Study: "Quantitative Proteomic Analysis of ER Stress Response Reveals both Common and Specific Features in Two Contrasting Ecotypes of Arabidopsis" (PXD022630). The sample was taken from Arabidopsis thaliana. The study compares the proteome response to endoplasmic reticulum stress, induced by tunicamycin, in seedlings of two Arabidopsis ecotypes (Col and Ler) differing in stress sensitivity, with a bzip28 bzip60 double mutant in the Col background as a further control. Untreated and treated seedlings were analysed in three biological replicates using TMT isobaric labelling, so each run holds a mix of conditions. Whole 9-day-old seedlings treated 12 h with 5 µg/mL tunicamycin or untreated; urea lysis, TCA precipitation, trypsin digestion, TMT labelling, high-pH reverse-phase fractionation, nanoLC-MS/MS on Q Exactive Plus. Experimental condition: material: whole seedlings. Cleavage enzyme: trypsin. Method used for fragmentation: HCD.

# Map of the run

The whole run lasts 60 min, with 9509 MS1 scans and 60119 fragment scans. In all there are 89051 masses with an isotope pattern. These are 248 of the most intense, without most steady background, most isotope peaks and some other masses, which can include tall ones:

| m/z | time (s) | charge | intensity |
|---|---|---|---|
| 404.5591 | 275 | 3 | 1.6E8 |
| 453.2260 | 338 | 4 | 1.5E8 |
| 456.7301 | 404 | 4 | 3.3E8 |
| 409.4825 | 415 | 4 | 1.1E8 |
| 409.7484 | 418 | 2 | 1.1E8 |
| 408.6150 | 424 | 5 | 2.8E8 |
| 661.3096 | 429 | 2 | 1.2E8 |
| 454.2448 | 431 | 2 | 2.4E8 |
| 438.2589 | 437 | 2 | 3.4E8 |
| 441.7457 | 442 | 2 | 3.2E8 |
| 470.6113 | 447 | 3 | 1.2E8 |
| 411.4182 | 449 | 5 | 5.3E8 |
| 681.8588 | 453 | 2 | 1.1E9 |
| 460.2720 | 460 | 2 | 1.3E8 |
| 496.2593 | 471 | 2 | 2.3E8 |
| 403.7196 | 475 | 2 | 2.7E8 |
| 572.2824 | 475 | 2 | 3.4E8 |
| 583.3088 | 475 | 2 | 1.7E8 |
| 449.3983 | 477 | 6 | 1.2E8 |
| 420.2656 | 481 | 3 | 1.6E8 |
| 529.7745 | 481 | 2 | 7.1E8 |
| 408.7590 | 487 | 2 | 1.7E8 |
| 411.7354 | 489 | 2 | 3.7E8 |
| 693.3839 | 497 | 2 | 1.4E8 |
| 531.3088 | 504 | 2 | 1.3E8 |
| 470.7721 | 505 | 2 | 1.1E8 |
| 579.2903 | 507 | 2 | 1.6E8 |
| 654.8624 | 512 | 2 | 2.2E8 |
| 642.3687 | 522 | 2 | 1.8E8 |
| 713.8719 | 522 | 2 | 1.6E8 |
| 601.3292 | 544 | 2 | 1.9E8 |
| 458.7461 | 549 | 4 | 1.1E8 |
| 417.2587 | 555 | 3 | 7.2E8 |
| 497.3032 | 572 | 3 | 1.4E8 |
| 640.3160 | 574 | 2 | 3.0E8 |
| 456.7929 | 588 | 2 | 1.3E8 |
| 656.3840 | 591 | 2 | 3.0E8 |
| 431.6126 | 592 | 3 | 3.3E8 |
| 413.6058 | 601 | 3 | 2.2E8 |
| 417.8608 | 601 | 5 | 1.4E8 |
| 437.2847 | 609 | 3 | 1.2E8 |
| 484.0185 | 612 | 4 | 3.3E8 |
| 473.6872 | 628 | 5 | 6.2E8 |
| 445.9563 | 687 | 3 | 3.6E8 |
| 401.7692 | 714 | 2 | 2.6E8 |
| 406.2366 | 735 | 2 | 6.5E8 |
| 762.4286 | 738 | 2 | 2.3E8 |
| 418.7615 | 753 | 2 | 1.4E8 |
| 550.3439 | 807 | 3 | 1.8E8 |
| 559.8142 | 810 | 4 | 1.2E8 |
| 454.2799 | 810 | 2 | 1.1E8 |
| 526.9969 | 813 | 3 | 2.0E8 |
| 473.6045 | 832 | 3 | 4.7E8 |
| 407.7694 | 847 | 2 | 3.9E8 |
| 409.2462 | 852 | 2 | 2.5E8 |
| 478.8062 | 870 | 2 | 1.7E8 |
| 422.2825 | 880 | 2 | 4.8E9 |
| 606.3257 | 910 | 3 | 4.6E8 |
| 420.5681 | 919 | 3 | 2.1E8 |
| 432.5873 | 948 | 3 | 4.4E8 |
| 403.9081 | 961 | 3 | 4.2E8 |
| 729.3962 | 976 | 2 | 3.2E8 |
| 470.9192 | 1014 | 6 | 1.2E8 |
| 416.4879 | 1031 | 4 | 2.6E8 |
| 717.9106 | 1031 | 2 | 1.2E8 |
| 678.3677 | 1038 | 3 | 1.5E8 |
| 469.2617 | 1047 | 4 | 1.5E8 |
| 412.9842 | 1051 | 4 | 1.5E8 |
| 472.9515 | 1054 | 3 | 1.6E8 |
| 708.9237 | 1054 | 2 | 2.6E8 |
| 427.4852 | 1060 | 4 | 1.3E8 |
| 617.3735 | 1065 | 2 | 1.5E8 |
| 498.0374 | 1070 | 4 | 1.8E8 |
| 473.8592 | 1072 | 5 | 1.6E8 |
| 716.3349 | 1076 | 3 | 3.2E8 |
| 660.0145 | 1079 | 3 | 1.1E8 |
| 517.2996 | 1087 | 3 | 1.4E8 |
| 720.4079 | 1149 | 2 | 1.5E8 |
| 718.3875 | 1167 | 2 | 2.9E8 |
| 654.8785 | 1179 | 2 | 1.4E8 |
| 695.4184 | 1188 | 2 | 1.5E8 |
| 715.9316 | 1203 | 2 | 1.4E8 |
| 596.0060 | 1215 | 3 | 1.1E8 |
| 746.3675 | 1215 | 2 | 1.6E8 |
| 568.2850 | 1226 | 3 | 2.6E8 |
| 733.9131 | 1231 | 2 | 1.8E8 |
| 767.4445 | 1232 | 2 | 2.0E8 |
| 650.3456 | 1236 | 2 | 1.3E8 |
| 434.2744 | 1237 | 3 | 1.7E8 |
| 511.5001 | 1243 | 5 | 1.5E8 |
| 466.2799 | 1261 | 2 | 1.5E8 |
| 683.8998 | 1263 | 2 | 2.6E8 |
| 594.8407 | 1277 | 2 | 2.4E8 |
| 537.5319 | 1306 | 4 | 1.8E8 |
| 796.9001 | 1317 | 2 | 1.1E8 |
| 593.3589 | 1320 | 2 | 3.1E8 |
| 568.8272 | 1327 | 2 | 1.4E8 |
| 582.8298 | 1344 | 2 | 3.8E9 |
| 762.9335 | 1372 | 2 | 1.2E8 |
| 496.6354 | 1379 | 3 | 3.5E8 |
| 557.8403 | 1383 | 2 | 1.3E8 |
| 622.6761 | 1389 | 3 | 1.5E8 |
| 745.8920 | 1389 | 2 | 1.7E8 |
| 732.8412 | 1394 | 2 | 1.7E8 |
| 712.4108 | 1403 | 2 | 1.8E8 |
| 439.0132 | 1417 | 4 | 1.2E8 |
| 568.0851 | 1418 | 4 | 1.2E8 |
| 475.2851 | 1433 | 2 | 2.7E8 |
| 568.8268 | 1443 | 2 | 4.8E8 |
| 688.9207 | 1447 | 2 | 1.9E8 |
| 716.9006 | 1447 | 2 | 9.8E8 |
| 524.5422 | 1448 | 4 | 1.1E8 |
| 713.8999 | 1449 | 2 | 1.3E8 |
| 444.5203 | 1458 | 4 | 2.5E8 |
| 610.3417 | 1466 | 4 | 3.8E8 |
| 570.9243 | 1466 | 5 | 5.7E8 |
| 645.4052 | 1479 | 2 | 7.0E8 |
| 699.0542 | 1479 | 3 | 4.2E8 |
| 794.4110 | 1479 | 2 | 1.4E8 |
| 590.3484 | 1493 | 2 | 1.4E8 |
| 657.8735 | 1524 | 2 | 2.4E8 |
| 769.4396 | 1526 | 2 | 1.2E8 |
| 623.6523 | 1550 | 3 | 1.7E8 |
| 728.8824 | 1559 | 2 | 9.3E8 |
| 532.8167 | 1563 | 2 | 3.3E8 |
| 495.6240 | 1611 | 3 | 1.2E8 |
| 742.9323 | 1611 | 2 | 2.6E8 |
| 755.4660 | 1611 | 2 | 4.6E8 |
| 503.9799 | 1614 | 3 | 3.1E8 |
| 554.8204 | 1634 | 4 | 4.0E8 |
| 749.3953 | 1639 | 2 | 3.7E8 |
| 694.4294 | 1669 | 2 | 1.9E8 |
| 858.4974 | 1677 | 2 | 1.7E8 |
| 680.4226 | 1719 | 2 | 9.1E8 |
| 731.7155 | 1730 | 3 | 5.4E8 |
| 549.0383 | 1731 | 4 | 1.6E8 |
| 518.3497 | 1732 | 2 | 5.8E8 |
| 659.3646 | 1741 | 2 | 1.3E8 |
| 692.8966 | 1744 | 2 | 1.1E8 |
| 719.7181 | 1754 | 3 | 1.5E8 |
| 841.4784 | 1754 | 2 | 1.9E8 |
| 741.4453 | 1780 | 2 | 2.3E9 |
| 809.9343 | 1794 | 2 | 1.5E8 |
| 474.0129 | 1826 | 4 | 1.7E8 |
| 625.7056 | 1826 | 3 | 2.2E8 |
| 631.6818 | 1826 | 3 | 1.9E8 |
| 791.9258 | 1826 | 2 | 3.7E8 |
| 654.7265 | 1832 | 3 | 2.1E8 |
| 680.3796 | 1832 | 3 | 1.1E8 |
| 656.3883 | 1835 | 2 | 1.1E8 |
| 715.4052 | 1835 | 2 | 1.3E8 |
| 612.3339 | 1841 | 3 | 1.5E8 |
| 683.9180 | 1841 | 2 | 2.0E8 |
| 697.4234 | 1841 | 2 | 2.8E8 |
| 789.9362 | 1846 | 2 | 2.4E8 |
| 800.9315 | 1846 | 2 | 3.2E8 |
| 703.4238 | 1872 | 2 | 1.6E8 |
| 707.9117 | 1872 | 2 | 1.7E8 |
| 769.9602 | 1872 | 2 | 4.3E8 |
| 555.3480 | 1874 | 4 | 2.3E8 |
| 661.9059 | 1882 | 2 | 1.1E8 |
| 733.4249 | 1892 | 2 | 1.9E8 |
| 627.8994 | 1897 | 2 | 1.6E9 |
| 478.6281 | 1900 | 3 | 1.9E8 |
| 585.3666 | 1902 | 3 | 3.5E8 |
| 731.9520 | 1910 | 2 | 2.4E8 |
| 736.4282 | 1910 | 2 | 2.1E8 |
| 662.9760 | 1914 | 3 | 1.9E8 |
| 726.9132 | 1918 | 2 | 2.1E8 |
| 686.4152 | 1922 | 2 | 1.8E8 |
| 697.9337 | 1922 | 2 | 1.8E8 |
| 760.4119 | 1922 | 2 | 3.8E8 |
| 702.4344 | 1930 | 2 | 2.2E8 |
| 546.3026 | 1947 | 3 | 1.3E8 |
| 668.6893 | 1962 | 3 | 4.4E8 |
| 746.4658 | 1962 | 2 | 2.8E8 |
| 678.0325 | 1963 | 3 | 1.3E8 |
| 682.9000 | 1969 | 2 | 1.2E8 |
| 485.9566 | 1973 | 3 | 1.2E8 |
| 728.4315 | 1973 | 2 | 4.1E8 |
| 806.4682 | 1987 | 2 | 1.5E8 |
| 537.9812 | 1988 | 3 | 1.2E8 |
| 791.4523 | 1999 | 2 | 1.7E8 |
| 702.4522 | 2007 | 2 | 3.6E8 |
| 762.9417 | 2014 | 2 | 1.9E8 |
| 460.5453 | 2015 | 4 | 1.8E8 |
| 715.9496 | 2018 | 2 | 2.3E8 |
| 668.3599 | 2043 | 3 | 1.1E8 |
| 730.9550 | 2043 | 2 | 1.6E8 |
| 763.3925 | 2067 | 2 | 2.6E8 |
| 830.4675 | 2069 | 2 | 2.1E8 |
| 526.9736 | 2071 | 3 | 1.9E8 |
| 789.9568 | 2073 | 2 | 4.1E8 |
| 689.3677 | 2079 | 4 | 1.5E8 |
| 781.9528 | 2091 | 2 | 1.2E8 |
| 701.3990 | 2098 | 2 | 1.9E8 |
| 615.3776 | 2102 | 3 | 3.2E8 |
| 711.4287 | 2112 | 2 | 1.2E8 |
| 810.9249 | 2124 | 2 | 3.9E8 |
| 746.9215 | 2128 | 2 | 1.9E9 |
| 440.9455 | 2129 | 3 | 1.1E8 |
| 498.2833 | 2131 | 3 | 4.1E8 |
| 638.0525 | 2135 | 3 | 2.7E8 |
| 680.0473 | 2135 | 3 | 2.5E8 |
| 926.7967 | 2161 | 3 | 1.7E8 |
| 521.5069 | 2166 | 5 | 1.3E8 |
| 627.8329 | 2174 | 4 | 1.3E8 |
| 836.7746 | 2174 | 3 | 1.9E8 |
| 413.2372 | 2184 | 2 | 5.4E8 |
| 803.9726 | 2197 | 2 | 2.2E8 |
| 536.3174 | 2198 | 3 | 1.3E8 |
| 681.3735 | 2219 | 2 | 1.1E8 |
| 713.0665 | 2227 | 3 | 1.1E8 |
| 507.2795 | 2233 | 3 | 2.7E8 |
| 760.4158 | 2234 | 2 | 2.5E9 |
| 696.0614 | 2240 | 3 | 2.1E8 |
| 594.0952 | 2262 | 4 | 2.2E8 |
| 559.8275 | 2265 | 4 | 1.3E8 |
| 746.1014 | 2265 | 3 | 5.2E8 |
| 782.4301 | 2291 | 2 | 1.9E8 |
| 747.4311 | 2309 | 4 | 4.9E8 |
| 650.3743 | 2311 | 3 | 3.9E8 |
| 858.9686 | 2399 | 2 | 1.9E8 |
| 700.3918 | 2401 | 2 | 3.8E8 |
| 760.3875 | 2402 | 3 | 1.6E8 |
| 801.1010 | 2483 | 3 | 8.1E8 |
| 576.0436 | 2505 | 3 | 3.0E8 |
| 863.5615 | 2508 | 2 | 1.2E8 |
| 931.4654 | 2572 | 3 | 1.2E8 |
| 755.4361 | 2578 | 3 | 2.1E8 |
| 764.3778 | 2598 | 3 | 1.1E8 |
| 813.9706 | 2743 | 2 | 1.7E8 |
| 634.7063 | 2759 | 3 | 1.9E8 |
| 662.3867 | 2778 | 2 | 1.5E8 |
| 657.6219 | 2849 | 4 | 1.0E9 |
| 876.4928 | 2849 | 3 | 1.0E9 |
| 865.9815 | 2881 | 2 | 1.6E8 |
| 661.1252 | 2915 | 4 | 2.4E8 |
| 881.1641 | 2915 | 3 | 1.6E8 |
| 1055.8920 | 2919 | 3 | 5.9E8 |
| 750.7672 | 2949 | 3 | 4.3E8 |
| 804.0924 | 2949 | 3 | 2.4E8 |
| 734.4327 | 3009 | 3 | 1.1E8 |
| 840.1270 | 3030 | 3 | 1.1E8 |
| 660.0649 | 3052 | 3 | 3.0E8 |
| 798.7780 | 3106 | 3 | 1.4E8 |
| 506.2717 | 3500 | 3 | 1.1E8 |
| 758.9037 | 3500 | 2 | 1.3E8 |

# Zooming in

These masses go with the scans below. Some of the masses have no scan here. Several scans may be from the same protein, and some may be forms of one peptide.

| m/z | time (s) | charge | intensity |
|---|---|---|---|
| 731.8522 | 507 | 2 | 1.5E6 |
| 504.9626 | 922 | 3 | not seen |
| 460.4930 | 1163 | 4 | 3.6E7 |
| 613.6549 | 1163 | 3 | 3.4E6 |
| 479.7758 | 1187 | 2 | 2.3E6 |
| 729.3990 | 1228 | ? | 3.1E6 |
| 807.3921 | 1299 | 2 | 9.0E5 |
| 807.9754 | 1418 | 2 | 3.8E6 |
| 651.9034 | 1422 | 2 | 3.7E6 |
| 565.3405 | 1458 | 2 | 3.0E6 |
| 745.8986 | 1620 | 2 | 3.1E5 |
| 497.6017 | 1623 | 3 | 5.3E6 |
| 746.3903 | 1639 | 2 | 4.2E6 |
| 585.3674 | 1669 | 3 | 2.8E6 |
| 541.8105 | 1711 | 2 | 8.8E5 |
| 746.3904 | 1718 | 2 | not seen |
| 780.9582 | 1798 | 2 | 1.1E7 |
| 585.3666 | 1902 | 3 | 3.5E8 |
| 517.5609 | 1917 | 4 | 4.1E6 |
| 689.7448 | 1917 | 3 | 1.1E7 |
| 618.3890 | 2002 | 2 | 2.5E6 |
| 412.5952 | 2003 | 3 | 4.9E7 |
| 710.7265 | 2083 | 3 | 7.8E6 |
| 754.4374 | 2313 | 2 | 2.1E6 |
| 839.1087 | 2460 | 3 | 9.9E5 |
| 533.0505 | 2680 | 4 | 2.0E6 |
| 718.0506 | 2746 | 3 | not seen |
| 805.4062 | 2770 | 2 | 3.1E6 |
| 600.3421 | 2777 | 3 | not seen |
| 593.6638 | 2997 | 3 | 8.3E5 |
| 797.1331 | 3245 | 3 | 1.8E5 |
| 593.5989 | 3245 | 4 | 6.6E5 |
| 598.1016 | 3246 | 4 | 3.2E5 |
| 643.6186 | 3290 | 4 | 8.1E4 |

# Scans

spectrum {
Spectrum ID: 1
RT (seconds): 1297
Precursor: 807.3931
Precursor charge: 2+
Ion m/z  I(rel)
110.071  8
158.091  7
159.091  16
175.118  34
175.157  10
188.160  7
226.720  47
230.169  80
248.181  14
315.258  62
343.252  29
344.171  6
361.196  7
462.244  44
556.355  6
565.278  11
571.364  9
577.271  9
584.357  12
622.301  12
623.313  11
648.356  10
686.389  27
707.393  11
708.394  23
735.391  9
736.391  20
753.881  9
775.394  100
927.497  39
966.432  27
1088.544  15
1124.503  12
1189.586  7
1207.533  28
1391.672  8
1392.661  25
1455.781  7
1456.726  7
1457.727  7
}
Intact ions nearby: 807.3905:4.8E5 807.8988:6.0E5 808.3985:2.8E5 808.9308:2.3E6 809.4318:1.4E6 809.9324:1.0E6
Call: [+229.1629]-IM[+15.9949]GTPYEDTWR [0.99]
Marked peaks: y1 at 175.118 | y2 at 361.196 | y3 at 462.244 | y4 at 577.271 | y7 at 966.432 | y9 at 1124.503 | b1 at 343.252 | b4 at 648.356 | y1-NH3 at 158.091 | y2-NH3 at 344.171 | y10-CH4SO at 1207.533 | b4-CH4SO at 584.357 | b8-CH4SO at 1088.544 | b9-CH4SO at 1189.586 | a1 at 315.258 | p-CH4SO++ at 775.394 | imm(W) at 159.091 | cleaved tag at 230.169

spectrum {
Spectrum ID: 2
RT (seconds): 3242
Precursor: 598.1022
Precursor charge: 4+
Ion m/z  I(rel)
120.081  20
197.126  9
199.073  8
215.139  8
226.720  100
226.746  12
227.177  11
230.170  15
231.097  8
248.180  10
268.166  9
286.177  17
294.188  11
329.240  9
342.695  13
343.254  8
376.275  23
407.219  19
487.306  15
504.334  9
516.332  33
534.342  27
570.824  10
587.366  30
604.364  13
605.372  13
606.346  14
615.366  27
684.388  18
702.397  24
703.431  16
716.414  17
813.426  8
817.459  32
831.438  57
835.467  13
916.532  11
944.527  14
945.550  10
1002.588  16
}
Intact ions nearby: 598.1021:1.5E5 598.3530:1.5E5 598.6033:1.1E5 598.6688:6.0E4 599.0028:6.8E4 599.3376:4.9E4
Call: [+229.1629]-VSAQSELLTALLVTEAGTK[+229.1629] [0.99]
Marked peaks: y1 at 376.275 | y3 at 534.342 | y4 at 605.372 | y6 at 835.467 | b1 at 329.240 | b3 at 487.306 | b4 at 615.366 | b5 at 702.397 | b6 at 831.438 | b7 at 944.527 | y3-H2O at 516.332 | y4-H2O at 587.366 | y4-H2O++ at 294.188 | y5-H2O at 716.414 | y6-H2O at 817.459 | y7-H2O at 916.532 | b5-H2O at 684.388 | b6-H2O at 813.426 | int. LT-H2O at 197.126 | int. LT at 215.139 | int. LL at 227.177 | int. TE at 231.097 | int. LTA-H2O at 268.166 | int. LTA at 286.177 | cleaved tag at 230.170

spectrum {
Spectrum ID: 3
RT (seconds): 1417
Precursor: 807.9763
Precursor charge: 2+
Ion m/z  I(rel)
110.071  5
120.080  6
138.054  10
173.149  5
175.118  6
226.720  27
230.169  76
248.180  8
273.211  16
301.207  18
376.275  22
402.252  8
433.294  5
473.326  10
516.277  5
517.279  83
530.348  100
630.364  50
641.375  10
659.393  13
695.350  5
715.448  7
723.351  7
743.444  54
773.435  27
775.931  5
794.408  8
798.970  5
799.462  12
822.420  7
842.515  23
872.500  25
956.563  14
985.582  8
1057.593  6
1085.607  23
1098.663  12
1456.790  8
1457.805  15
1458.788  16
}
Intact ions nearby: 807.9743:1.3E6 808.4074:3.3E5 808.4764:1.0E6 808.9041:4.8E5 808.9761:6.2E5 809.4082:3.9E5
Call: [+229.1629]-ATDLIVNEPGK[+229.1629] [0.99]
Marked peaks: y1 at 376.275 | y2 at 433.294 | y3 at 530.348 | y4 at 659.393 | y5 at 773.435 | y6 at 872.500 | y7 at 985.582 | y8 at 1098.663 | b1 at 301.207 | b2 at 402.252 | b3 at 517.279 | b4 at 630.364 | b5 at 743.444 | b6 at 842.515 | b7 at 956.563 | b8 at 1085.607 | y4-H2O at 641.375 | a1 at 273.211 | a5 at 715.448 | a8 at 1057.593 | p-H2O++ at 798.970 | p-NH3++ at 799.462 | cleaved tag at 230.169

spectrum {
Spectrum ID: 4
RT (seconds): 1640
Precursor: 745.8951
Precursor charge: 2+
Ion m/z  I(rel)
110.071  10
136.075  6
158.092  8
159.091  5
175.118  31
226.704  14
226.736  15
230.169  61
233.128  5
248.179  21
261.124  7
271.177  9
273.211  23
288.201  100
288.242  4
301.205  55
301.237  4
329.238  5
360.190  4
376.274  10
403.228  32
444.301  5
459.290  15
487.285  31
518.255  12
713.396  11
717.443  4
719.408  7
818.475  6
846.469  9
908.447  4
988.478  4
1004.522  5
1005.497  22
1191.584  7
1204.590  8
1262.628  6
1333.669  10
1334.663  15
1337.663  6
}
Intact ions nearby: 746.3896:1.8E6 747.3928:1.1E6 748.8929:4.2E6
Call: [+229.1629]-AWPYVQNDLR [0.99]
Marked peaks: y1 at 175.118 | y2 at 288.201 | y3 at 403.228 | b1 at 301.205 | b2 at 487.285 | b5 at 846.469 | y1-NH3 at 158.092 | y2-NH3 at 271.177 | a1 at 273.211 | a2 at 459.290 | a5 at 818.475 | int. PY-CO at 233.128 | int. PY at 261.124 | int. PYV at 360.190 | imm(Y) at 136.075 | imm(W) at 159.091 | cleaved tag at 230.169

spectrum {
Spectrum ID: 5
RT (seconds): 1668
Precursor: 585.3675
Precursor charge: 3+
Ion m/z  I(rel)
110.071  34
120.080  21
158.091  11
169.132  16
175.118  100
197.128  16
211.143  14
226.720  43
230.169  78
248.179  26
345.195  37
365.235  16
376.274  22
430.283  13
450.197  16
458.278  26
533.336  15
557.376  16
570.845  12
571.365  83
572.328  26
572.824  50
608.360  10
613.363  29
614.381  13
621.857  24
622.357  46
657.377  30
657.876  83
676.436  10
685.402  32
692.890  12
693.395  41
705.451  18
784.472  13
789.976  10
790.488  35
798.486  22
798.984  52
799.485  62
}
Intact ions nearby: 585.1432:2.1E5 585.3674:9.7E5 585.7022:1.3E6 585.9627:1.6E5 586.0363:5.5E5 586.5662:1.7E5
Call: [+229.1629]-DIINVK[+229.1629]PLIDR [0.99]
Marked peaks: y1 at 175.118 | y5 at 613.363 | y10++ at 705.451 | b1 at 345.195 | b2 at 458.278 | b3 at 571.365 | b4 at 685.402 | b5 at 784.472 | b8++ at 676.436 | b10++ at 790.488 | y1-NH3 at 158.091 | a2 at 430.283 | cleaved tag at 230.169

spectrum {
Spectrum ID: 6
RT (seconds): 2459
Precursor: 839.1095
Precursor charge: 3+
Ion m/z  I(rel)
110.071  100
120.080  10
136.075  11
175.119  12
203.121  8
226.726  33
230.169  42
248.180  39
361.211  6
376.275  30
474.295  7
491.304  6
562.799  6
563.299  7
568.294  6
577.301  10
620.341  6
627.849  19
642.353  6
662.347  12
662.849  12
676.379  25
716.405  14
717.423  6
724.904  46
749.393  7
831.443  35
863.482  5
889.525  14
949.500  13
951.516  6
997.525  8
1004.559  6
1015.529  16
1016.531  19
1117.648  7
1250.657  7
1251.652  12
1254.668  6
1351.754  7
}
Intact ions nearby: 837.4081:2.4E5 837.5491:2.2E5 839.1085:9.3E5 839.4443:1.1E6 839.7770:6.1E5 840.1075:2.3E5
Call: [+229.1629]-MLLEDPSHIGMISLEEDK[+229.1629] [0.80] or [+229.1629]-MLLEDPSHLGMISLEEDK[+229.1629] [0.20]
These differ only by I and L, which have the same mass.
Marked peaks (top candidate): y1 at 376.275 | y2 at 491.304 | y3 at 620.341 | y4 at 749.393 | y6 at 949.500 | y9 at 1250.657 | b1 at 361.211 | b2 at 474.295 | b4 at 716.405 | b5 at 831.443 | b7 at 1015.529 | b7-H2O at 997.525 | imm(H) at 110.071 | cleaved tag at 230.169 | b7 M+1 at 1016.531

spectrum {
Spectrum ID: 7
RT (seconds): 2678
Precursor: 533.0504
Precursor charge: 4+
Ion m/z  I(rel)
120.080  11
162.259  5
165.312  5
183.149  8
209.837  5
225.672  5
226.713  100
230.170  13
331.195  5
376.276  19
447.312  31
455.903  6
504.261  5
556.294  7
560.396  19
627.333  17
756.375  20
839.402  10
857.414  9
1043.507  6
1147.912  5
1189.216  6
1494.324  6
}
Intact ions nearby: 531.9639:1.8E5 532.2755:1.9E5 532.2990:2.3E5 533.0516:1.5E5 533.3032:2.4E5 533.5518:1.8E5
Call: [+229.1629]-YYAETVSALNEVLAK[+229.1629] [0.99]
Marked peaks: y1 at 376.276 | y2 at 447.312 | y3 at 560.396 | b2 at 556.294 | b3 at 627.333 | b4 at 756.375 | b5 at 857.414 | b7 at 1043.507 | b5-H2O at 839.402 | cleaved tag at 230.170

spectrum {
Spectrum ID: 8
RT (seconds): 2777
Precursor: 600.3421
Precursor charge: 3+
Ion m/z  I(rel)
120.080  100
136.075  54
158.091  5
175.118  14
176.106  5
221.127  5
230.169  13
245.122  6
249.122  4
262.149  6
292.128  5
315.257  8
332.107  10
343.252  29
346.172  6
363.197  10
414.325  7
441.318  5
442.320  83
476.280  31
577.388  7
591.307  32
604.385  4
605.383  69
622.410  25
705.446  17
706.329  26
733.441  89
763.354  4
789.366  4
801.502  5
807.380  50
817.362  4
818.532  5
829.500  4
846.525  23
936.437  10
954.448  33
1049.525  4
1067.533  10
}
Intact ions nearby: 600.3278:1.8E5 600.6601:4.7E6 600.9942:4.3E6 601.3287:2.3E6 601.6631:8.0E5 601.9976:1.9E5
Call: no confident match
Seems to contain ions of: [+229.1629]-LVYQLFTDDLTSR (3+, m/z 600.66): y1 at 175.118 | y2 at 262.149 | y3 at 363.197 | b2 at 442.320 | y4 at 476.280 | y5 at 591.307 | b3 at 605.383 | y6 at 706.329 | b4 at 733.441 | y7 at 807.380 | b5 at 846.525 | y8 at 954.448 | y9 at 1067.533

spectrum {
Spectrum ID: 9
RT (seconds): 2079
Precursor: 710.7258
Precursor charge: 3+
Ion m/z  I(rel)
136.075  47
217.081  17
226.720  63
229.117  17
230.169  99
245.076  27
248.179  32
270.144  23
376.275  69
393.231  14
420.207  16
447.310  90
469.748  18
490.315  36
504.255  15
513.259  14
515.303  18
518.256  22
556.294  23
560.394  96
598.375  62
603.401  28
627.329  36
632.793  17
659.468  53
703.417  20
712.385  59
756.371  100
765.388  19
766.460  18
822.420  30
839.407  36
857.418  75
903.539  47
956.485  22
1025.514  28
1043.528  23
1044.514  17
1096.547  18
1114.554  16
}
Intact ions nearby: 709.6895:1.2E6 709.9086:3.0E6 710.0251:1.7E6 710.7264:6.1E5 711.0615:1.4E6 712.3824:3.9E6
Compared with scan 7, the neutral mass is about 0.98 Da heavier. Recurring here: that scan's b2, b3, b4, b5, b7, y1, y2 and y3.
Call: [+229.1629]-YYAETVSALN[+0.9840]EVLAK[+229.1629] [0.90]
Marked peaks: y1 at 376.275 | y2 at 447.310 | y3 at 560.394 | y4 at 659.468 | y6 at 903.539 | b1 at 393.231 | b2 at 556.294 | b3 at 627.329 | b4 at 756.371 | b5 at 857.418 | b6 at 956.485 | b7 at 1043.528 | b8 at 1114.554 | b5-H2O at 839.407 | b7-H2O at 1025.514 | b8-H2O at 1096.547 | int. N[+0.9840]E-CO at 217.081 | int. LN[+0.9840] at 229.117 | int. N[+0.9840]E at 245.076 | imm(Y) at 136.075 | cleaved tag at 230.169 | b7 M+1 at 1044.514

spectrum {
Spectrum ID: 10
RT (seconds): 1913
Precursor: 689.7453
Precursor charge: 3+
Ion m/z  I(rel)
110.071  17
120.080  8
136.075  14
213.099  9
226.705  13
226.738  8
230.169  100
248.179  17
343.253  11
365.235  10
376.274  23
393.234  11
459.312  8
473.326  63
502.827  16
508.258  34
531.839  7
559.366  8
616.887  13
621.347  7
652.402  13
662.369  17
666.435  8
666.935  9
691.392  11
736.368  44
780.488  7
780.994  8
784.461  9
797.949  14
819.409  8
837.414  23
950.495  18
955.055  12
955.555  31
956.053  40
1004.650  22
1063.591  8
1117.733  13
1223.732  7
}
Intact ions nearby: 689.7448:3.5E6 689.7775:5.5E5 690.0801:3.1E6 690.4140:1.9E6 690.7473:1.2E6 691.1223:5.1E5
Call: [+229.1629]-YDLN[+0.9840]TIISSK[+229.1629]PK[+229.1629] [0.99]
Marked peaks: y1 at 376.274 | y2 at 473.326 | y4++ at 459.312 | y5 at 1004.650 | y5++ at 502.827 | y6 at 1117.733 | y6++ at 559.366 | y8++ at 666.435 | y10++ at 780.488 | b1 at 393.234 | b2 at 508.258 | b3 at 621.347 | b4 at 736.368 | b5 at 837.414 | b6 at 950.495 | b7 at 1063.591 | b10++ at 797.949 | b5-H2O at 819.409 | a1 at 365.235 | imm(Y) at 136.075 | cleaved tag at 230.169 | y8++ M+1 at 666.935 | y10++ M+1 at 780.994

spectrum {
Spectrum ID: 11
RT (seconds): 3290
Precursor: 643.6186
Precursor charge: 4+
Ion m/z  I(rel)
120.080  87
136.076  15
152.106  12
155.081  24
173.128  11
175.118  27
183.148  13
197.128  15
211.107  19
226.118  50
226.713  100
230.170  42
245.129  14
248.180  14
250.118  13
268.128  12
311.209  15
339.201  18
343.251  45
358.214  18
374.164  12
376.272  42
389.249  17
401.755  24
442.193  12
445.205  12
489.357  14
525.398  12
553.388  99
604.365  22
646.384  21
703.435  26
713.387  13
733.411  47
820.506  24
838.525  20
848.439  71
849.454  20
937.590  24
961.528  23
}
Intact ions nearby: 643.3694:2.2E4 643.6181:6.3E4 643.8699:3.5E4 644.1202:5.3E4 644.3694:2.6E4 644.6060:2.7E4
Call: [+229.1629]-LPIPSTVFSTPGALIDSGTVITR [0.90]
Marked peaks: y1 at 175.118 | y3 at 389.249 | y6 at 646.384 | y7 at 733.411 | y8 at 848.439 | y9 at 961.528 | b1 at 343.251 | b3 at 553.388 | b6 at 838.525 | b7 at 937.590 | b6-H2O at 820.506 | a3 at 525.398 | int. PG at 155.081 | int. PGA at 226.118 | int. PGAL at 339.201 | imm(F) at 120.080 | cleaved tag at 230.170 | y8 M+1 at 849.454

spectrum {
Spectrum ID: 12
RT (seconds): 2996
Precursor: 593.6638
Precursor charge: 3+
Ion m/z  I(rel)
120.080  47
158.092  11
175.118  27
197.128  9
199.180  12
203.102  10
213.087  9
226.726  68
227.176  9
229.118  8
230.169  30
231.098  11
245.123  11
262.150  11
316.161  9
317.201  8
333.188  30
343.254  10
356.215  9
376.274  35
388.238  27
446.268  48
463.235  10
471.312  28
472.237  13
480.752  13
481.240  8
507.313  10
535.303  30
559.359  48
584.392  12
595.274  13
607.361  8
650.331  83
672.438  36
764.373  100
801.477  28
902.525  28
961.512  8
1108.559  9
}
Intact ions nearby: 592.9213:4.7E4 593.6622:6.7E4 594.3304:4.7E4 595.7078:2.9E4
Call: [+229.1629]-SAFDNLTELLIASR [0.99]
Marked peaks: y1 at 175.118 | y2 at 262.150 | y3 at 333.188 | y4 at 446.268 | y5 at 559.359 | y6 at 672.438 | y7 at 801.477 | y8 at 902.525 | b1 at 317.201 | b2 at 388.238 | b3 at 535.303 | b4 at 650.331 | b5 at 764.373 | y1-NH3 at 158.092 | y2-NH3 at 245.123 | y3-NH3 at 316.161 | a3 at 507.313 | int. LL-CO at 199.180 | int. TE-CO at 203.102 | int. TE-H2O at 213.087 | int. LL at 227.176 | int. TE at 231.098 | int. ELL at 356.215 | imm(F) at 120.080 | cleaved tag at 230.169

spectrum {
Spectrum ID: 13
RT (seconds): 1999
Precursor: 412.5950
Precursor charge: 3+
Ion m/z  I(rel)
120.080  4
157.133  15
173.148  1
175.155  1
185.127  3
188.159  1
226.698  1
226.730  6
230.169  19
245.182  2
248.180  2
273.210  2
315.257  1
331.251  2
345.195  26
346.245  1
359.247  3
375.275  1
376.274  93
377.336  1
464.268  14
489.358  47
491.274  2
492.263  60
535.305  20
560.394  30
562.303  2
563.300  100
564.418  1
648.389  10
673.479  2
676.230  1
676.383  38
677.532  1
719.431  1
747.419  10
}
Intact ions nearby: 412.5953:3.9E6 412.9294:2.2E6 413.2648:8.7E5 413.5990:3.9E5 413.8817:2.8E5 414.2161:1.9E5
Call: [+229.1629]-DFALALK[+229.1629] [0.99]
Marked peaks: y1 at 376.274 | y2 at 489.358 | y2++ at 245.182 | y3 at 560.394 | y4 at 673.479 | b1 at 345.195 | b2 at 492.263 | b3 at 563.300 | b4 at 676.383 | b5 at 747.419 | y1-NH3 at 359.247 | a2 at 464.268 | a3 at 535.305 | a4 at 648.389 | a5 at 719.431 | int. AL-CO at 157.133 | int. AL at 185.127 | imm(F) at 120.080 | cleaved tag at 230.169

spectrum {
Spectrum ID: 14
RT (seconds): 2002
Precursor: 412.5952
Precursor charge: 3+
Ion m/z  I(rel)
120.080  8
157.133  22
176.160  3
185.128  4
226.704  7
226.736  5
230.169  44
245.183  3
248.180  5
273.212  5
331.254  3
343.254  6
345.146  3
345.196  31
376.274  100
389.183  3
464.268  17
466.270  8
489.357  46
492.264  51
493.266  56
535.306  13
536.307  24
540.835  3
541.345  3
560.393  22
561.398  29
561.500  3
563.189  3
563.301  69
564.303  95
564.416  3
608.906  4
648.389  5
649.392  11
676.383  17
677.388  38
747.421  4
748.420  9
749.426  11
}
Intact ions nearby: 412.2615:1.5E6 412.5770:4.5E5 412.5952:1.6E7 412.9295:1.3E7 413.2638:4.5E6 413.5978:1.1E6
The same precursor as scan 13 and at about the same time. Shared peaks include that scan's b2, b3, b4, b5, y1, y2, y2++ and y3.
Call: [+229.1629]-DFALALK[+229.1629] [0.99]
Marked peaks: y1 at 376.274 | y2 at 489.357 | y2++ at 245.183 | y3 at 560.393 | b1 at 345.196 | b2 at 492.264 | b3 at 563.301 | b4 at 676.383 | b5 at 747.421 | a2 at 464.268 | a3 at 535.306 | a4 at 648.389 | int. AL-CO at 157.133 | int. AL at 185.128 | imm(F) at 120.080 | cleaved tag at 230.169

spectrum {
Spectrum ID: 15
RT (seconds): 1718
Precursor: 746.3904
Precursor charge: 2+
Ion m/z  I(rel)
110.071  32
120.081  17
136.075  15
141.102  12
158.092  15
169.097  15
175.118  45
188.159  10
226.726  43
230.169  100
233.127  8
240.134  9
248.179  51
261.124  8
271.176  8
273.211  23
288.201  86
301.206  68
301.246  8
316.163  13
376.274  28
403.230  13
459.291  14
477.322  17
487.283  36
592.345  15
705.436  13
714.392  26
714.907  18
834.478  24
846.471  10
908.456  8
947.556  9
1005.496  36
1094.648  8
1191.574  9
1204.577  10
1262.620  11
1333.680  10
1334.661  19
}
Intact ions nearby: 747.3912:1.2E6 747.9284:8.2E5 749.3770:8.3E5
Against scan 4, this peptide measures about 0.99 Da heavier. Recurring here: scan 4's b1, b2, b5, y1, y2 and y3.
Call: [+229.1629]-AWPYVQN[+0.9840]DLR [0.90] or [+229.1629]-AWPYVQ[+0.9840]NDLR [0.10]
The peaks do not settle the modification site.
Marked peaks (top candidate): y1 at 175.118 | y2 at 288.201 | y3 at 403.230 | y7 at 908.456 | y8 at 1005.496 | y9 at 1191.574 | b1 at 301.206 | b2 at 487.283 | b5 at 846.471 | b8 at 1204.577 | y1-NH3 at 158.092 | y2-NH3 at 271.176 | a1 at 273.211 | a2 at 459.291 | int. PY-CO at 233.127 | int. PY at 261.124 | imm(Y) at 136.075 | cleaved tag at 230.169

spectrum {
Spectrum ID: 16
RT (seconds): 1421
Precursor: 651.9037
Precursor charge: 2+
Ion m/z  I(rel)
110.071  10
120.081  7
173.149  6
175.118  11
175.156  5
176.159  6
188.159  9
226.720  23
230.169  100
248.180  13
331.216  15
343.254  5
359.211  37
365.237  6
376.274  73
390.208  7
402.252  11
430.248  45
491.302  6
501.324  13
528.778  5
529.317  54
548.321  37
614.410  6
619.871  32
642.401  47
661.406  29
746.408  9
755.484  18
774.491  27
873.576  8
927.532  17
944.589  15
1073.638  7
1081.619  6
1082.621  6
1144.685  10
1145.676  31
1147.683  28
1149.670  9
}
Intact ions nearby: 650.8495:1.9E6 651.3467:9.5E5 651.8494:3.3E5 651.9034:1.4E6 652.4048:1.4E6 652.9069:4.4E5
Call: [+229.1629]-EAVLLGDK[+229.1629] [0.99]
Marked peaks: y1 at 376.274 | y2 at 491.302 | y3 at 548.321 | y4 at 661.406 | y5 at 774.491 | y7 at 944.589 | b1 at 359.211 | b2 at 430.248 | b3 at 529.317 | b4 at 642.401 | b5 at 755.484 | b7 at 927.532 | a2 at 402.252 | a3 at 501.324 | a4 at 614.410 | cleaved tag at 230.169

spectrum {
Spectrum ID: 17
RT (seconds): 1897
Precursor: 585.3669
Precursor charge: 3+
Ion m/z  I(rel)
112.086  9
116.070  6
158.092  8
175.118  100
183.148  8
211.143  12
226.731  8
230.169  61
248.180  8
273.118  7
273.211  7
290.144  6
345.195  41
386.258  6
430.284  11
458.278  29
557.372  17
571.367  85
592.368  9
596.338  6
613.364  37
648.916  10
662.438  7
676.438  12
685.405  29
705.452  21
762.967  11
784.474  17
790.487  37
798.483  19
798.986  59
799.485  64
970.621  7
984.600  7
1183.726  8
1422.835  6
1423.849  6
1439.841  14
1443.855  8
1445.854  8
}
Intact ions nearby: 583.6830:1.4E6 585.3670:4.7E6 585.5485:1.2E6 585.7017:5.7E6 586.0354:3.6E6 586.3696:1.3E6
Same precursor as scan 5, but 4 min later. Shared peaks include that scan's b3, b4, b5, b8++, b10++, y1, y5 and y10++.
Call: [+229.1629]-DIINVK[+229.1629]PLIDR [0.99]
Marked peaks: y1 at 175.118 | y2 at 290.144 | y5 at 613.364 | y6 at 970.621 | y8 at 1183.726 | y8++ at 592.368 | y9++ at 648.916 | y10++ at 705.452 | b1 at 345.195 | b2 at 458.278 | b3 at 571.367 | b4 at 685.405 | b5 at 784.474 | b8++ at 676.438 | b10++ at 790.487 | y1-NH3 at 158.092 | y2-NH3 at 273.118 | y5-NH3 at 596.338 | a2 at 430.284 | int. PL-CO at 183.148 | int. PL at 211.143 | imm(R-NH3) at 112.086 | cleaved tag at 230.169

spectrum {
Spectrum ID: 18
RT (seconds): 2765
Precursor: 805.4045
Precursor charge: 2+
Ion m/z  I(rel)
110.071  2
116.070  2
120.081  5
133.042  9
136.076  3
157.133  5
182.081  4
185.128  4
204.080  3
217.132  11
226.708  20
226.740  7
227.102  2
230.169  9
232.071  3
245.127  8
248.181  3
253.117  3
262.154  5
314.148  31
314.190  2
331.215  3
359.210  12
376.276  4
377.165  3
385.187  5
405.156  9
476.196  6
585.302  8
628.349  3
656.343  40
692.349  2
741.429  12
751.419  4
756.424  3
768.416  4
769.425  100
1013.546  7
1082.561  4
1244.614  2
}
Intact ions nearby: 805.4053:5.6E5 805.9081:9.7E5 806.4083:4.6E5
Call: [+229.1629]-EPEALPFC[+57.0215]AIAY [0.99]
Marked peaks: y1 at 182.081 | y2 at 253.117 | b1 at 359.210 | b3 at 585.302 | b4 at 656.343 | b5 at 769.425 | b7 at 1013.546 | b9 at 1244.614 | b5-H2O at 751.419 | a1 at 331.215 | a4 at 628.349 | a5 at 741.429 | int. AL-CO at 157.133 | int. AL at 185.128 | int. C[+57.0215]A-CO at 204.080 | int. PF-CO at 217.132 | int. PE at 227.102 | int. C[+57.0215]A at 232.071 | int. PF at 245.127 | int. PFC[+57.0215] at 405.156 | int. PFC[+57.0215]A at 476.196 | imm(F) at 120.081 | imm(C(cam)) at 133.042 | imm(Y) at 136.076 | cleaved tag at 230.169

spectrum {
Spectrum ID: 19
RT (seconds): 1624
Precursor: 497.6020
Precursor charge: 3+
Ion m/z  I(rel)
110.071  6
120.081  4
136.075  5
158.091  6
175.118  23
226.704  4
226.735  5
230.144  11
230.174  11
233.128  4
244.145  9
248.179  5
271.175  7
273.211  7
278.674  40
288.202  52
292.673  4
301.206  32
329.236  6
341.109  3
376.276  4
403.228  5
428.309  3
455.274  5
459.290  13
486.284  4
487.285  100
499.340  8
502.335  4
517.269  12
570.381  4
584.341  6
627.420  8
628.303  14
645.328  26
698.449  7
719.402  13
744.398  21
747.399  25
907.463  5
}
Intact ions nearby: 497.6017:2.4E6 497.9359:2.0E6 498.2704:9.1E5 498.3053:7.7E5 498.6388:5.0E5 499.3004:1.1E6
The same neutral mass as scan 4, in a different charge state and at about the same time. The peaks in common include that scan's b1, b2, y1, y2 and y3.
Call: [+229.1629]-AWPYVQNDLR [0.99]
Marked peaks: y1 at 175.118 | y2 at 288.202 | y3 at 403.228 | y4 at 517.269 | y5 at 645.328 | y6 at 744.398 | y7 at 907.463 | b1 at 301.206 | b2 at 487.285 | b3 at 584.341 | b4 at 747.399 | y1-NH3 at 158.091 | y2-NH3 at 271.175 | y5-NH3 at 628.303 | a1 at 273.211 | a2 at 459.290 | a4 at 719.402 | imm(Y) at 136.075 | cleaved tag at 230.174

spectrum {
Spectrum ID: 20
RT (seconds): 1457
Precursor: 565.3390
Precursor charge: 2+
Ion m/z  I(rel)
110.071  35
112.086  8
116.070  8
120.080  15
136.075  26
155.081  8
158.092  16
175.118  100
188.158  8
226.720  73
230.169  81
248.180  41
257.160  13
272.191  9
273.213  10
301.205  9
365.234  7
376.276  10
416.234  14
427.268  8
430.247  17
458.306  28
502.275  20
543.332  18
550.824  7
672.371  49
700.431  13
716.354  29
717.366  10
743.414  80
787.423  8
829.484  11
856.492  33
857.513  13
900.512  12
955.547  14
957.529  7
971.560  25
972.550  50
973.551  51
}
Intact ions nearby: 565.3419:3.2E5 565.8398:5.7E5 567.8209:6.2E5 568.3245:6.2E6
Call: [+229.1629]-AEIEALVR [0.99]
Marked peaks: y1 at 175.118 | y4 at 458.306 | y6 at 700.431 | b1 at 301.205 | b2 at 430.247 | b3 at 543.332 | b4 at 672.371 | b5 at 743.414 | b6 at 856.492 | y1-NH3 at 158.092 | y2-NH3 at 257.160 | a1 at 273.213 | imm(R-NH3) at 112.086 | cleaved tag at 230.169

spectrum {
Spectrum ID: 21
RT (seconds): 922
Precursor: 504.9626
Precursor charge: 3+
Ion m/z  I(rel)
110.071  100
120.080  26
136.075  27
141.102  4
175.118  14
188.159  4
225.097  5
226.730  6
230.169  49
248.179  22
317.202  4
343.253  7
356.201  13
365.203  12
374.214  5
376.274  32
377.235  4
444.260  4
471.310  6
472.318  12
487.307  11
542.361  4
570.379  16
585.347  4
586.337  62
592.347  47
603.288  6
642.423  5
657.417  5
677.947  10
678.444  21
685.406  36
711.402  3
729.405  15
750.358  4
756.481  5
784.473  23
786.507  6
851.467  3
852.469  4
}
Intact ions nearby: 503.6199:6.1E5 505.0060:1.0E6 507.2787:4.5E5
Call: [+229.1629]-LQDVVHSEK[+229.1629] [0.99]
Marked peaks: y1 at 376.274 | y3 at 592.347 | y4 at 729.405 | y4++ at 365.203 | b1 at 343.253 | b2 at 471.310 | b3 at 586.337 | b4 at 685.406 | b5 at 784.473 | y2-H2O at 487.307 | y4-H2O at 711.402 | y4-H2O++ at 356.201 | a4 at 657.417 | a5 at 756.481 | int. HS at 225.097 | imm(H) at 110.071 | cleaved tag at 230.169

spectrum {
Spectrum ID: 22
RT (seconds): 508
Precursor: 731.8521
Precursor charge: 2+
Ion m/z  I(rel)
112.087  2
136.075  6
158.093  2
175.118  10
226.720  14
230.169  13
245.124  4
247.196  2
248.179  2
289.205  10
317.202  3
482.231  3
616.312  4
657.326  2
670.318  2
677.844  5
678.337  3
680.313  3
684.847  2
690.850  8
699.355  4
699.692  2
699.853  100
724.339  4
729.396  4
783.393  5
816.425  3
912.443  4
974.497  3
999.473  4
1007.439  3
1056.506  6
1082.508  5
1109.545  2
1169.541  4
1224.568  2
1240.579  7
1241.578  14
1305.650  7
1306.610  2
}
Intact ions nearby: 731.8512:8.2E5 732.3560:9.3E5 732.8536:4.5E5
Call: [+229.1629]-SM[+15.9949]SELSTGYSR [0.99]
Marked peaks: y1 at 175.118 | y4 at 482.231 | y6 at 670.318 | y7 at 783.393 | y8 at 912.443 | y9 at 999.473 | b1 at 317.202 | b4 at 680.313 | y1-NH3 at 158.093 | y2-NH3 at 245.124 | y10-CH4SO at 1082.508 | b4-CH4SO at 616.312 | b5-CH4SO at 729.396 | b6-CH4SO at 816.425 | b8-CH4SO at 974.497 | a1 at 289.205 | p-CH4SO++ at 699.853 | imm(R-NH3) at 112.087 | imm(Y) at 136.075 | cleaved tag at 230.169

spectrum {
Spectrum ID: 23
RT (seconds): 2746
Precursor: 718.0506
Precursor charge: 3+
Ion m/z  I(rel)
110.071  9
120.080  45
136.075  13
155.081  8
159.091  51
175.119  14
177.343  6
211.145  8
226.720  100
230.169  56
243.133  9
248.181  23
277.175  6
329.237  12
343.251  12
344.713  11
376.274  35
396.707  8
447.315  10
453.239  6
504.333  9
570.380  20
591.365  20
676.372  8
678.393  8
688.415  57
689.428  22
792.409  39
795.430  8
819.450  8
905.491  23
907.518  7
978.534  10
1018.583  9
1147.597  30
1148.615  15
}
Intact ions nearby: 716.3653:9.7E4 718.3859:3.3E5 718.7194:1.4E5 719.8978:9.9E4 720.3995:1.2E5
Call: [+229.1629]-EFTQGILEWMPSGAK[+229.1629] [0.99]
Marked peaks: y1 at 376.274 | y2 at 447.315 | y3 at 504.333 | y4 at 591.365 | y5 at 688.415 | y5++ at 344.713 | y6 at 819.450 | b5 at 792.409 | b6 at 905.491 | b7 at 1018.583 | b8 at 1147.597 | int. LE at 243.133 | imm(F) at 120.080 | imm(W) at 159.091 | cleaved tag at 230.169 | y5 M+1 at 689.428 | b8 M+1 at 1148.615

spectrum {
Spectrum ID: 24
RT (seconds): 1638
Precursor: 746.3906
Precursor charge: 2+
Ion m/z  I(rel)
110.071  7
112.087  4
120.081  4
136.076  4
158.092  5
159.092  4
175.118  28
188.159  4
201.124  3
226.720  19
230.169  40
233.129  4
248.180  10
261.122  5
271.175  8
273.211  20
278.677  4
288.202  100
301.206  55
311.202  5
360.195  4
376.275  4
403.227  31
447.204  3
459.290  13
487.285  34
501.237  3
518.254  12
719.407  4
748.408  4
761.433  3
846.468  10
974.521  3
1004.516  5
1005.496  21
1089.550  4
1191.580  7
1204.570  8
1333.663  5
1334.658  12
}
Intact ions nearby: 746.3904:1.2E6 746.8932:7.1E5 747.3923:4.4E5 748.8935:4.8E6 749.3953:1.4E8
Same precursor as scan 15. Recurring here: that scan's b2, b5, b8, y1, y2, y3, y8 and y9.
Call: [+229.1629]-AWPYVQN[+0.9840]DLR [0.99]
Marked peaks: y1 at 175.118 | y2 at 288.202 | y3 at 403.227 | y4 at 518.254 | y8 at 1005.496 | y9 at 1191.580 | b1 at 301.206 | b2 at 487.285 | b5 at 846.468 | b6 at 974.521 | b7 at 1089.550 | b8 at 1204.570 | y1-NH3 at 158.092 | y2-NH3 at 271.175 | a1 at 273.211 | a2 at 459.290 | int. PY-CO at 233.129 | int. PY at 261.122 | int. PYV at 360.195 | int. WPY at 447.204 | imm(R-NH3) at 112.087 | imm(Y) at 136.076 | imm(W) at 159.092 | cleaved tag at 230.169

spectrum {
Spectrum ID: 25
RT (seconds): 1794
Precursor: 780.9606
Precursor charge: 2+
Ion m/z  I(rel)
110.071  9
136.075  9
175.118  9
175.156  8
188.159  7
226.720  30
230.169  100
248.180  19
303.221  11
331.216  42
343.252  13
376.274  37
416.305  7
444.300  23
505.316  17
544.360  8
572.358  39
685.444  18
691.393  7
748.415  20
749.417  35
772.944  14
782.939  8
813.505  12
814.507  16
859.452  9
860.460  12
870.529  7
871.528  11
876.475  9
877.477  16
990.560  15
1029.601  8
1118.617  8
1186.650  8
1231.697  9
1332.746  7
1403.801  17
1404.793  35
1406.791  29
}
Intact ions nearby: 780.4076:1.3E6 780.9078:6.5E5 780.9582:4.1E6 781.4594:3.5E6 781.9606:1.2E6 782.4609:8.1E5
Call: [+229.1629]-TLQLQGWEK[+229.1629] [0.99]
Marked peaks: y1 at 376.274 | y2 at 505.316 | y3 at 691.393 | y4 at 748.415 | y5 at 876.475 | b1 at 331.216 | b2 at 444.300 | b3 at 572.358 | b4 at 685.444 | b5 at 813.505 | b6 at 870.529 | y5-NH3 at 859.452 | a1 at 303.221 | a2 at 416.305 | a3 at 544.360 | cleaved tag at 230.169

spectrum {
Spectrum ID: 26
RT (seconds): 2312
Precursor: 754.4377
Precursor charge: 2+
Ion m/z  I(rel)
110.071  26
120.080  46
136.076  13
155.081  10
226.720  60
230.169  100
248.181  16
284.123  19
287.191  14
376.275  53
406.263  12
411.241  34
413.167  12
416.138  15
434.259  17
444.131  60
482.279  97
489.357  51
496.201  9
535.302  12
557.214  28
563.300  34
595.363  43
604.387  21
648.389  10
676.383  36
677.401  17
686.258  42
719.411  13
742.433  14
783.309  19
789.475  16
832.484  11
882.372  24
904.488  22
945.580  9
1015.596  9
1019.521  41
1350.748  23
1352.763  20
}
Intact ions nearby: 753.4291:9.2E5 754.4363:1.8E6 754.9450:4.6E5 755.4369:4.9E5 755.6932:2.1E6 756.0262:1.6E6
Call: [+229.1629]-GFELIDDIK[+229.1629] [0.99]
Marked peaks: y1 at 376.275 | y2 at 489.357 | y3 at 604.387 | y4 at 719.411 | y6 at 945.580 | b1 at 287.191 | b2 at 434.259 | b3 at 563.300 | b4 at 676.383 | b5 at 789.475 | b6 at 904.488 | b7 at 1019.521 | a2 at 406.263 | a3 at 535.302 | a4 at 648.389 | imm(F) at 120.080 | cleaved tag at 230.169

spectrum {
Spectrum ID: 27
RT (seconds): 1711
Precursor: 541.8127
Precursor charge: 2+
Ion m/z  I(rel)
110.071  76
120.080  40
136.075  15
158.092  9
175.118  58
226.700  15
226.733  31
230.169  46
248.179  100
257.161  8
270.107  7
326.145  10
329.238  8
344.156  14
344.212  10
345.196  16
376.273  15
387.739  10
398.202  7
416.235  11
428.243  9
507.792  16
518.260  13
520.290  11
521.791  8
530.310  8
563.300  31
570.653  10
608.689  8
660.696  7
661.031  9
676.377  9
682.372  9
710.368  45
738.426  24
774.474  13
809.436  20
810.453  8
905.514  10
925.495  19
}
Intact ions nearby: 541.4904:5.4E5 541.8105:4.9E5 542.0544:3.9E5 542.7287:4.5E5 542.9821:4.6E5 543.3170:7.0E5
Call: [+229.1629]-DAFFVVR [0.99]
Marked peaks: y1 at 175.118 | y6 at 738.426 | b1 at 345.196 | b2 at 416.235 | b3 at 563.300 | b4 at 710.368 | b5 at 809.436 | y1-NH3 at 158.092 | y2-NH3 at 257.161 | a4 at 682.372 | imm(F) at 120.080 | cleaved tag at 230.169 | b5 M+1 at 810.453

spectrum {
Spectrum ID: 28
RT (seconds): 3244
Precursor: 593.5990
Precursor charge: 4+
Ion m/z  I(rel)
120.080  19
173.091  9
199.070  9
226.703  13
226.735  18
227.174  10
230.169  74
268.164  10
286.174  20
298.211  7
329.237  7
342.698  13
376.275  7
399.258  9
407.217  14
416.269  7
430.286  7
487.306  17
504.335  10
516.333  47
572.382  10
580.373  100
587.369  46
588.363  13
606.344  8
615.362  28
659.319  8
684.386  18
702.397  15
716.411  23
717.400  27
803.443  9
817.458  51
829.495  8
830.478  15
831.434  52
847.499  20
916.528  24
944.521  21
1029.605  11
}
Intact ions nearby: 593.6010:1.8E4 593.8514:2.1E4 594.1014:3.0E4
Compared with scan 2, the neutral mass is about 18.01 Da lighter. Recurring here: that scan's b1, b3, b4, b5, b6, b7 and y1. Shifted by that mass: that scan's y3 to 516.333, y4 to 587.369, y6 to 817.458.
Call: [+229.1629]-VSAQSELLTALLVTEAGT[-18.0106]K[+229.1629] [0.90]
Marked peaks: y1 at 376.275 | y3 at 516.333 | y4 at 587.369 | y5 at 716.411 | y6 at 817.458 | y7 at 916.528 | y8 at 1029.605 | b1 at 329.237 | b2 at 416.269 | b3 at 487.306 | b4 at 615.362 | b5 at 702.397 | b6 at 831.434 | b7 at 944.521 | b5-H2O at 684.386 | a6 at 803.443 | int. TA at 173.091 | int. LL at 227.174 | int. LTA-H2O at 268.164 | int. LTA at 286.174 | int. ALL at 298.211 | int. LLTA at 399.258 | cleaved tag at 230.169 | y4 M+1 at 588.363

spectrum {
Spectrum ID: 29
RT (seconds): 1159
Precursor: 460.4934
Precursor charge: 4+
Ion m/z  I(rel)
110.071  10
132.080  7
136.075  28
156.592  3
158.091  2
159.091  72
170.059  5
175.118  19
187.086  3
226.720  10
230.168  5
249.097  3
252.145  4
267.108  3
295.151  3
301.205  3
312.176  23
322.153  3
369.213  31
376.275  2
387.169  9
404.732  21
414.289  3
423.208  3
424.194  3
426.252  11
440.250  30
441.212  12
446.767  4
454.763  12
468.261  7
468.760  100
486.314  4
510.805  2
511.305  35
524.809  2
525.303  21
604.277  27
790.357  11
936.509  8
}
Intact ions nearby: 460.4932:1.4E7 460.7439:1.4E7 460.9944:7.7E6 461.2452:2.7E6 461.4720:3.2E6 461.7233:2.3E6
Call: SK[+229.1629]YEAAGIWYEHR [0.90]
Marked peaks: y1 at 175.118 | y2 at 312.176 | y2++ at 156.592 | y3 at 441.212 | y4 at 604.277 | y5 at 790.357 | b4++ at 369.213 | b5++ at 404.732 | b6++ at 440.250 | b7 at 936.509 | b7++ at 468.760 | b8++ at 525.303 | y1-NH3 at 158.091 | y2-NH3 at 295.151 | y3-H2O at 423.208 | y3-NH3 at 424.194 | y5-NH3++ at 387.169 | int. EH-H2O at 249.097 | int. EH at 267.108 | imm(H) at 110.071 | imm(Y) at 136.075 | imm(W) at 159.091 | cleaved tag at 230.168

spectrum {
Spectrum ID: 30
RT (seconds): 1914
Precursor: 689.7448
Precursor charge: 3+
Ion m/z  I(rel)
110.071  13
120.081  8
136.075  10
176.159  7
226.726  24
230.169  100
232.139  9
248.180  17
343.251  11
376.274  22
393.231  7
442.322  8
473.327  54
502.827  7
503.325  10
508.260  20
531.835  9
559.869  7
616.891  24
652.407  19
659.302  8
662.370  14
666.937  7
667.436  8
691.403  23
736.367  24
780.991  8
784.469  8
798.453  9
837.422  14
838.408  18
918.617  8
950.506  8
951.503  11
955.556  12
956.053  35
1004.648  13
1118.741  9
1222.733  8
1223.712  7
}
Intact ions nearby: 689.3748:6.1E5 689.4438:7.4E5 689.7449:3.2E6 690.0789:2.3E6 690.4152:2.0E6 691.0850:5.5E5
Same precursor as scan 10 and at about the same time. Recurring here: scan 10's b2, b4, b5, b6, y1, y2, y5 and y5++.
Call: [+229.1629]-YDLN[+0.9840]TIISSK[+229.1629]PK[+229.1629] [0.98]
Marked peaks: y1 at 376.274 | y2 at 473.327 | y5 at 1004.648 | y5++ at 502.827 | b1 at 393.231 | b2 at 508.260 | b4 at 736.367 | b5 at 837.422 | b6 at 950.506 | imm(Y) at 136.075 | cleaved tag at 230.169

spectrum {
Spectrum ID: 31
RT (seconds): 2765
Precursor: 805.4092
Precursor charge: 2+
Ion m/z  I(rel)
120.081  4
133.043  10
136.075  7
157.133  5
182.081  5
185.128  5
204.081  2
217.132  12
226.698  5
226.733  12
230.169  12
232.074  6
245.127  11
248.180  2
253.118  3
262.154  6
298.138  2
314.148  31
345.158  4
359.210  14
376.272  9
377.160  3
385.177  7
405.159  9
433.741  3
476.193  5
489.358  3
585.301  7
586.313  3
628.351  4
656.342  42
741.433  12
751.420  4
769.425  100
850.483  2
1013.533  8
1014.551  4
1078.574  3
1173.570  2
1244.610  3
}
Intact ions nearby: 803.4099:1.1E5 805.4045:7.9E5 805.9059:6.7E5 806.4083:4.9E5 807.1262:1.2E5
The same precursor as scan 18 and at about the same time. The peaks in common include scan 18's b1, b3, b4, b5, b7, b9, y1 and y2.
Call: [+229.1629]-EPEALPFC[+57.0215]AIAY [0.99]
Marked peaks: y1 at 182.081 | y2 at 253.118 | b1 at 359.210 | b3 at 585.301 | b4 at 656.342 | b5 at 769.425 | b7 at 1013.533 | b8 at 1173.570 | b9 at 1244.610 | b5-H2O at 751.420 | a4 at 628.351 | a5 at 741.433 | int. AL-CO at 157.133 | int. AL at 185.128 | int. C[+57.0215]A-CO at 204.081 | int. PF-CO at 217.132 | int. C[+57.0215]A at 232.074 | int. PF at 245.127 | int. PEA at 298.138 | int. C[+57.0215]AI at 345.158 | int. PFC[+57.0215] at 405.159 | int. PFC[+57.0215]A at 476.193 | imm(F) at 120.081 | imm(C(cam)) at 133.043 | imm(Y) at 136.075 | cleaved tag at 230.169 | b3 M+1 at 586.313 | b7 M+1 at 1014.551

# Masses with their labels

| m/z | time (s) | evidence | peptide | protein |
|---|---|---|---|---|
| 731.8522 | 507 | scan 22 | [+229.1629]-SM[+15.9949]SELSTGYSR | CINV1 |
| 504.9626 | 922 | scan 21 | [+229.1629]-LQDVVHSEK[+229.1629] | CDKA-1 |
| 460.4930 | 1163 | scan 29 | SK[+229.1629]YEAAGIWYEHR | isocitrate dehydrogenase (NADP(+)) (A0A7G2E0U0) |
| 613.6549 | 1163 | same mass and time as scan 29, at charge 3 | SK[+229.1629]YEAAGIWYEHR | isocitrate dehydrogenase (NADP(+)) (A0A7G2E0U0) |
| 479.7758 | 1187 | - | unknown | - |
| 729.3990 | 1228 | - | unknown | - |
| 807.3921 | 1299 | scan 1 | [+229.1629]-IM[+15.9949]GTPYEDTWR | CDKA-1 |
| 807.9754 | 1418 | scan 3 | [+229.1629]-ATDLIVNEPGK[+229.1629] | isocitrate dehydrogenase (NADP(+)) (A0A7G2E0U0) |
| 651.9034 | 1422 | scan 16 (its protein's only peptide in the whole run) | [+229.1629]-EAVLLGDK[+229.1629] | GCP2 (rests on one peptide) |
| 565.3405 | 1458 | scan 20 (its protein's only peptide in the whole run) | [+229.1629]-AEIEALVR | UGT72E1 (rests on one peptide) |
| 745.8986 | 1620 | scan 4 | [+229.1629]-AWPYVQNDLR | PSBQ1 (or a close relative) |
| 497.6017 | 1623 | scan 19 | [+229.1629]-AWPYVQNDLR | PSBQ1 (or a close relative) |
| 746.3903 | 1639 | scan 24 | [+229.1629]-AWPYVQN[+0.9840]DLR | PSBQ1 (or a close relative) |
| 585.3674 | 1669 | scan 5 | [+229.1629]-DIINVK[+229.1629]PLIDR | PSBQ1 |
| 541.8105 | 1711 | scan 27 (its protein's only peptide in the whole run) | [+229.1629]-DAFFVVR | T23E23.24 (Q9LR86) (rests on one peptide) |
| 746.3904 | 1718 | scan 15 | [+229.1629]-AWPYVQN[+0.9840]DLR (site uncertain) | PSBQ1 (or a close relative) |
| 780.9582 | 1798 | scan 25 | [+229.1629]-TLQLQGWEK[+229.1629] | CINV1 (or a close relative) |
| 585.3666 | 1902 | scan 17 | [+229.1629]-DIINVK[+229.1629]PLIDR | PSBQ1 |
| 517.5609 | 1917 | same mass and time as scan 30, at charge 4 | [+229.1629]-YDLN[+0.9840]TIISSK[+229.1629]PK[+229.1629] | PSBQ1 |
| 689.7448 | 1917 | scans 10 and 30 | [+229.1629]-YDLN[+0.9840]TIISSK[+229.1629]PK[+229.1629] | PSBQ1 |
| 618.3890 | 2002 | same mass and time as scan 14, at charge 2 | [+229.1629]-DFALALK[+229.1629] | PSBQ1 |
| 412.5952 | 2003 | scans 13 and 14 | [+229.1629]-DFALALK[+229.1629] | PSBQ1 |
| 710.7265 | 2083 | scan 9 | [+229.1629]-YYAETVSALN[+0.9840]EVLAK[+229.1629] | PSBQ1 |
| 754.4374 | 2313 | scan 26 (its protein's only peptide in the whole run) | [+229.1629]-GFELIDDIK[+229.1629] | PER7 (rests on one peptide) |
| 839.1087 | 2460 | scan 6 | [+229.1629]-MLLEDPSHIGMISLEEDK[+229.1629] (I or L uncertain) | CINV1 (or a close relative) |
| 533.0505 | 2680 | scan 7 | [+229.1629]-YYAETVSALNEVLAK[+229.1629] | PSBQ1 |
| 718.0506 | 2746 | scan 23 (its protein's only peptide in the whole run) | [+229.1629]-EFTQGILEWMPSGAK[+229.1629] | ELP1 (rests on one peptide) |
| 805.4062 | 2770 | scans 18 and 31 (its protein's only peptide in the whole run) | [+229.1629]-EPEALPFC[+57.0215]AIAY | PLGG1 (rests on one peptide) |
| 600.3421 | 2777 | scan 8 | unknown | - |
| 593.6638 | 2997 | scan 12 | [+229.1629]-SAFDNLTELLIASR | isocitrate dehydrogenase (NADP(+)) (A0A7G2E0U0) |
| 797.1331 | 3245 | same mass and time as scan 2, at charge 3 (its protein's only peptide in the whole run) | [+229.1629]-VSAQSELLTALLVTEAGTK[+229.1629] | VTC4 (rests on one peptide) |
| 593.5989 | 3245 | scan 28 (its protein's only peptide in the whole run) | [+229.1629]-VSAQSELLTALLVTEAGT[-18.0106]K[+229.1629] | VTC4 (rests on one peptide) |
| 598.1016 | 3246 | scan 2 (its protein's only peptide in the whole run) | [+229.1629]-VSAQSELLTALLVTEAGTK[+229.1629] | VTC4 (rests on one peptide) |
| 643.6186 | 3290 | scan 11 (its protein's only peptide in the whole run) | [+229.1629]-LPIPSTVFSTPGALIDSGTVITR | At5g10770 (rests on one peptide) |

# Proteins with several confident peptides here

- Scans 1 and 21: 2 peptides of Cyclin-dependent kinase A-1 (CDKA-1, P24100). These scans cover residues 66-74 and 219-229 of its 294 residues.
- Scans 3, 12 and 29: 3 peptides of isocitrate dehydrogenase (NADP(+)) (AT9943_LOCUS3897, A0A7G2E0U0). These scans cover residues 143-153, 238-250 and 726-739 of its 1637 residues.
- Scans 4, 5, 7, 9, 10, 13, 14, 15, 17, 19, 24 and 30: 5 peptides of Oxygen-evolving enhancer protein 3-1, chloroplastic (PSBQ1, Q9XFT3). These scans cover residues 104-110, 133-143, 145-154, 162-173 and 208-222 of its 224 residues. 1 of the peptides could also come from a close relative.
- Scans 6, 22 and 25: 3 peptides of Alkaline/neutral invertase CINV1 (CINV1, Q9LQF2). These scans cover residues 44-54, 151-159 and 519-536 of its 551 residues. 2 of the peptides could also come from a close relative.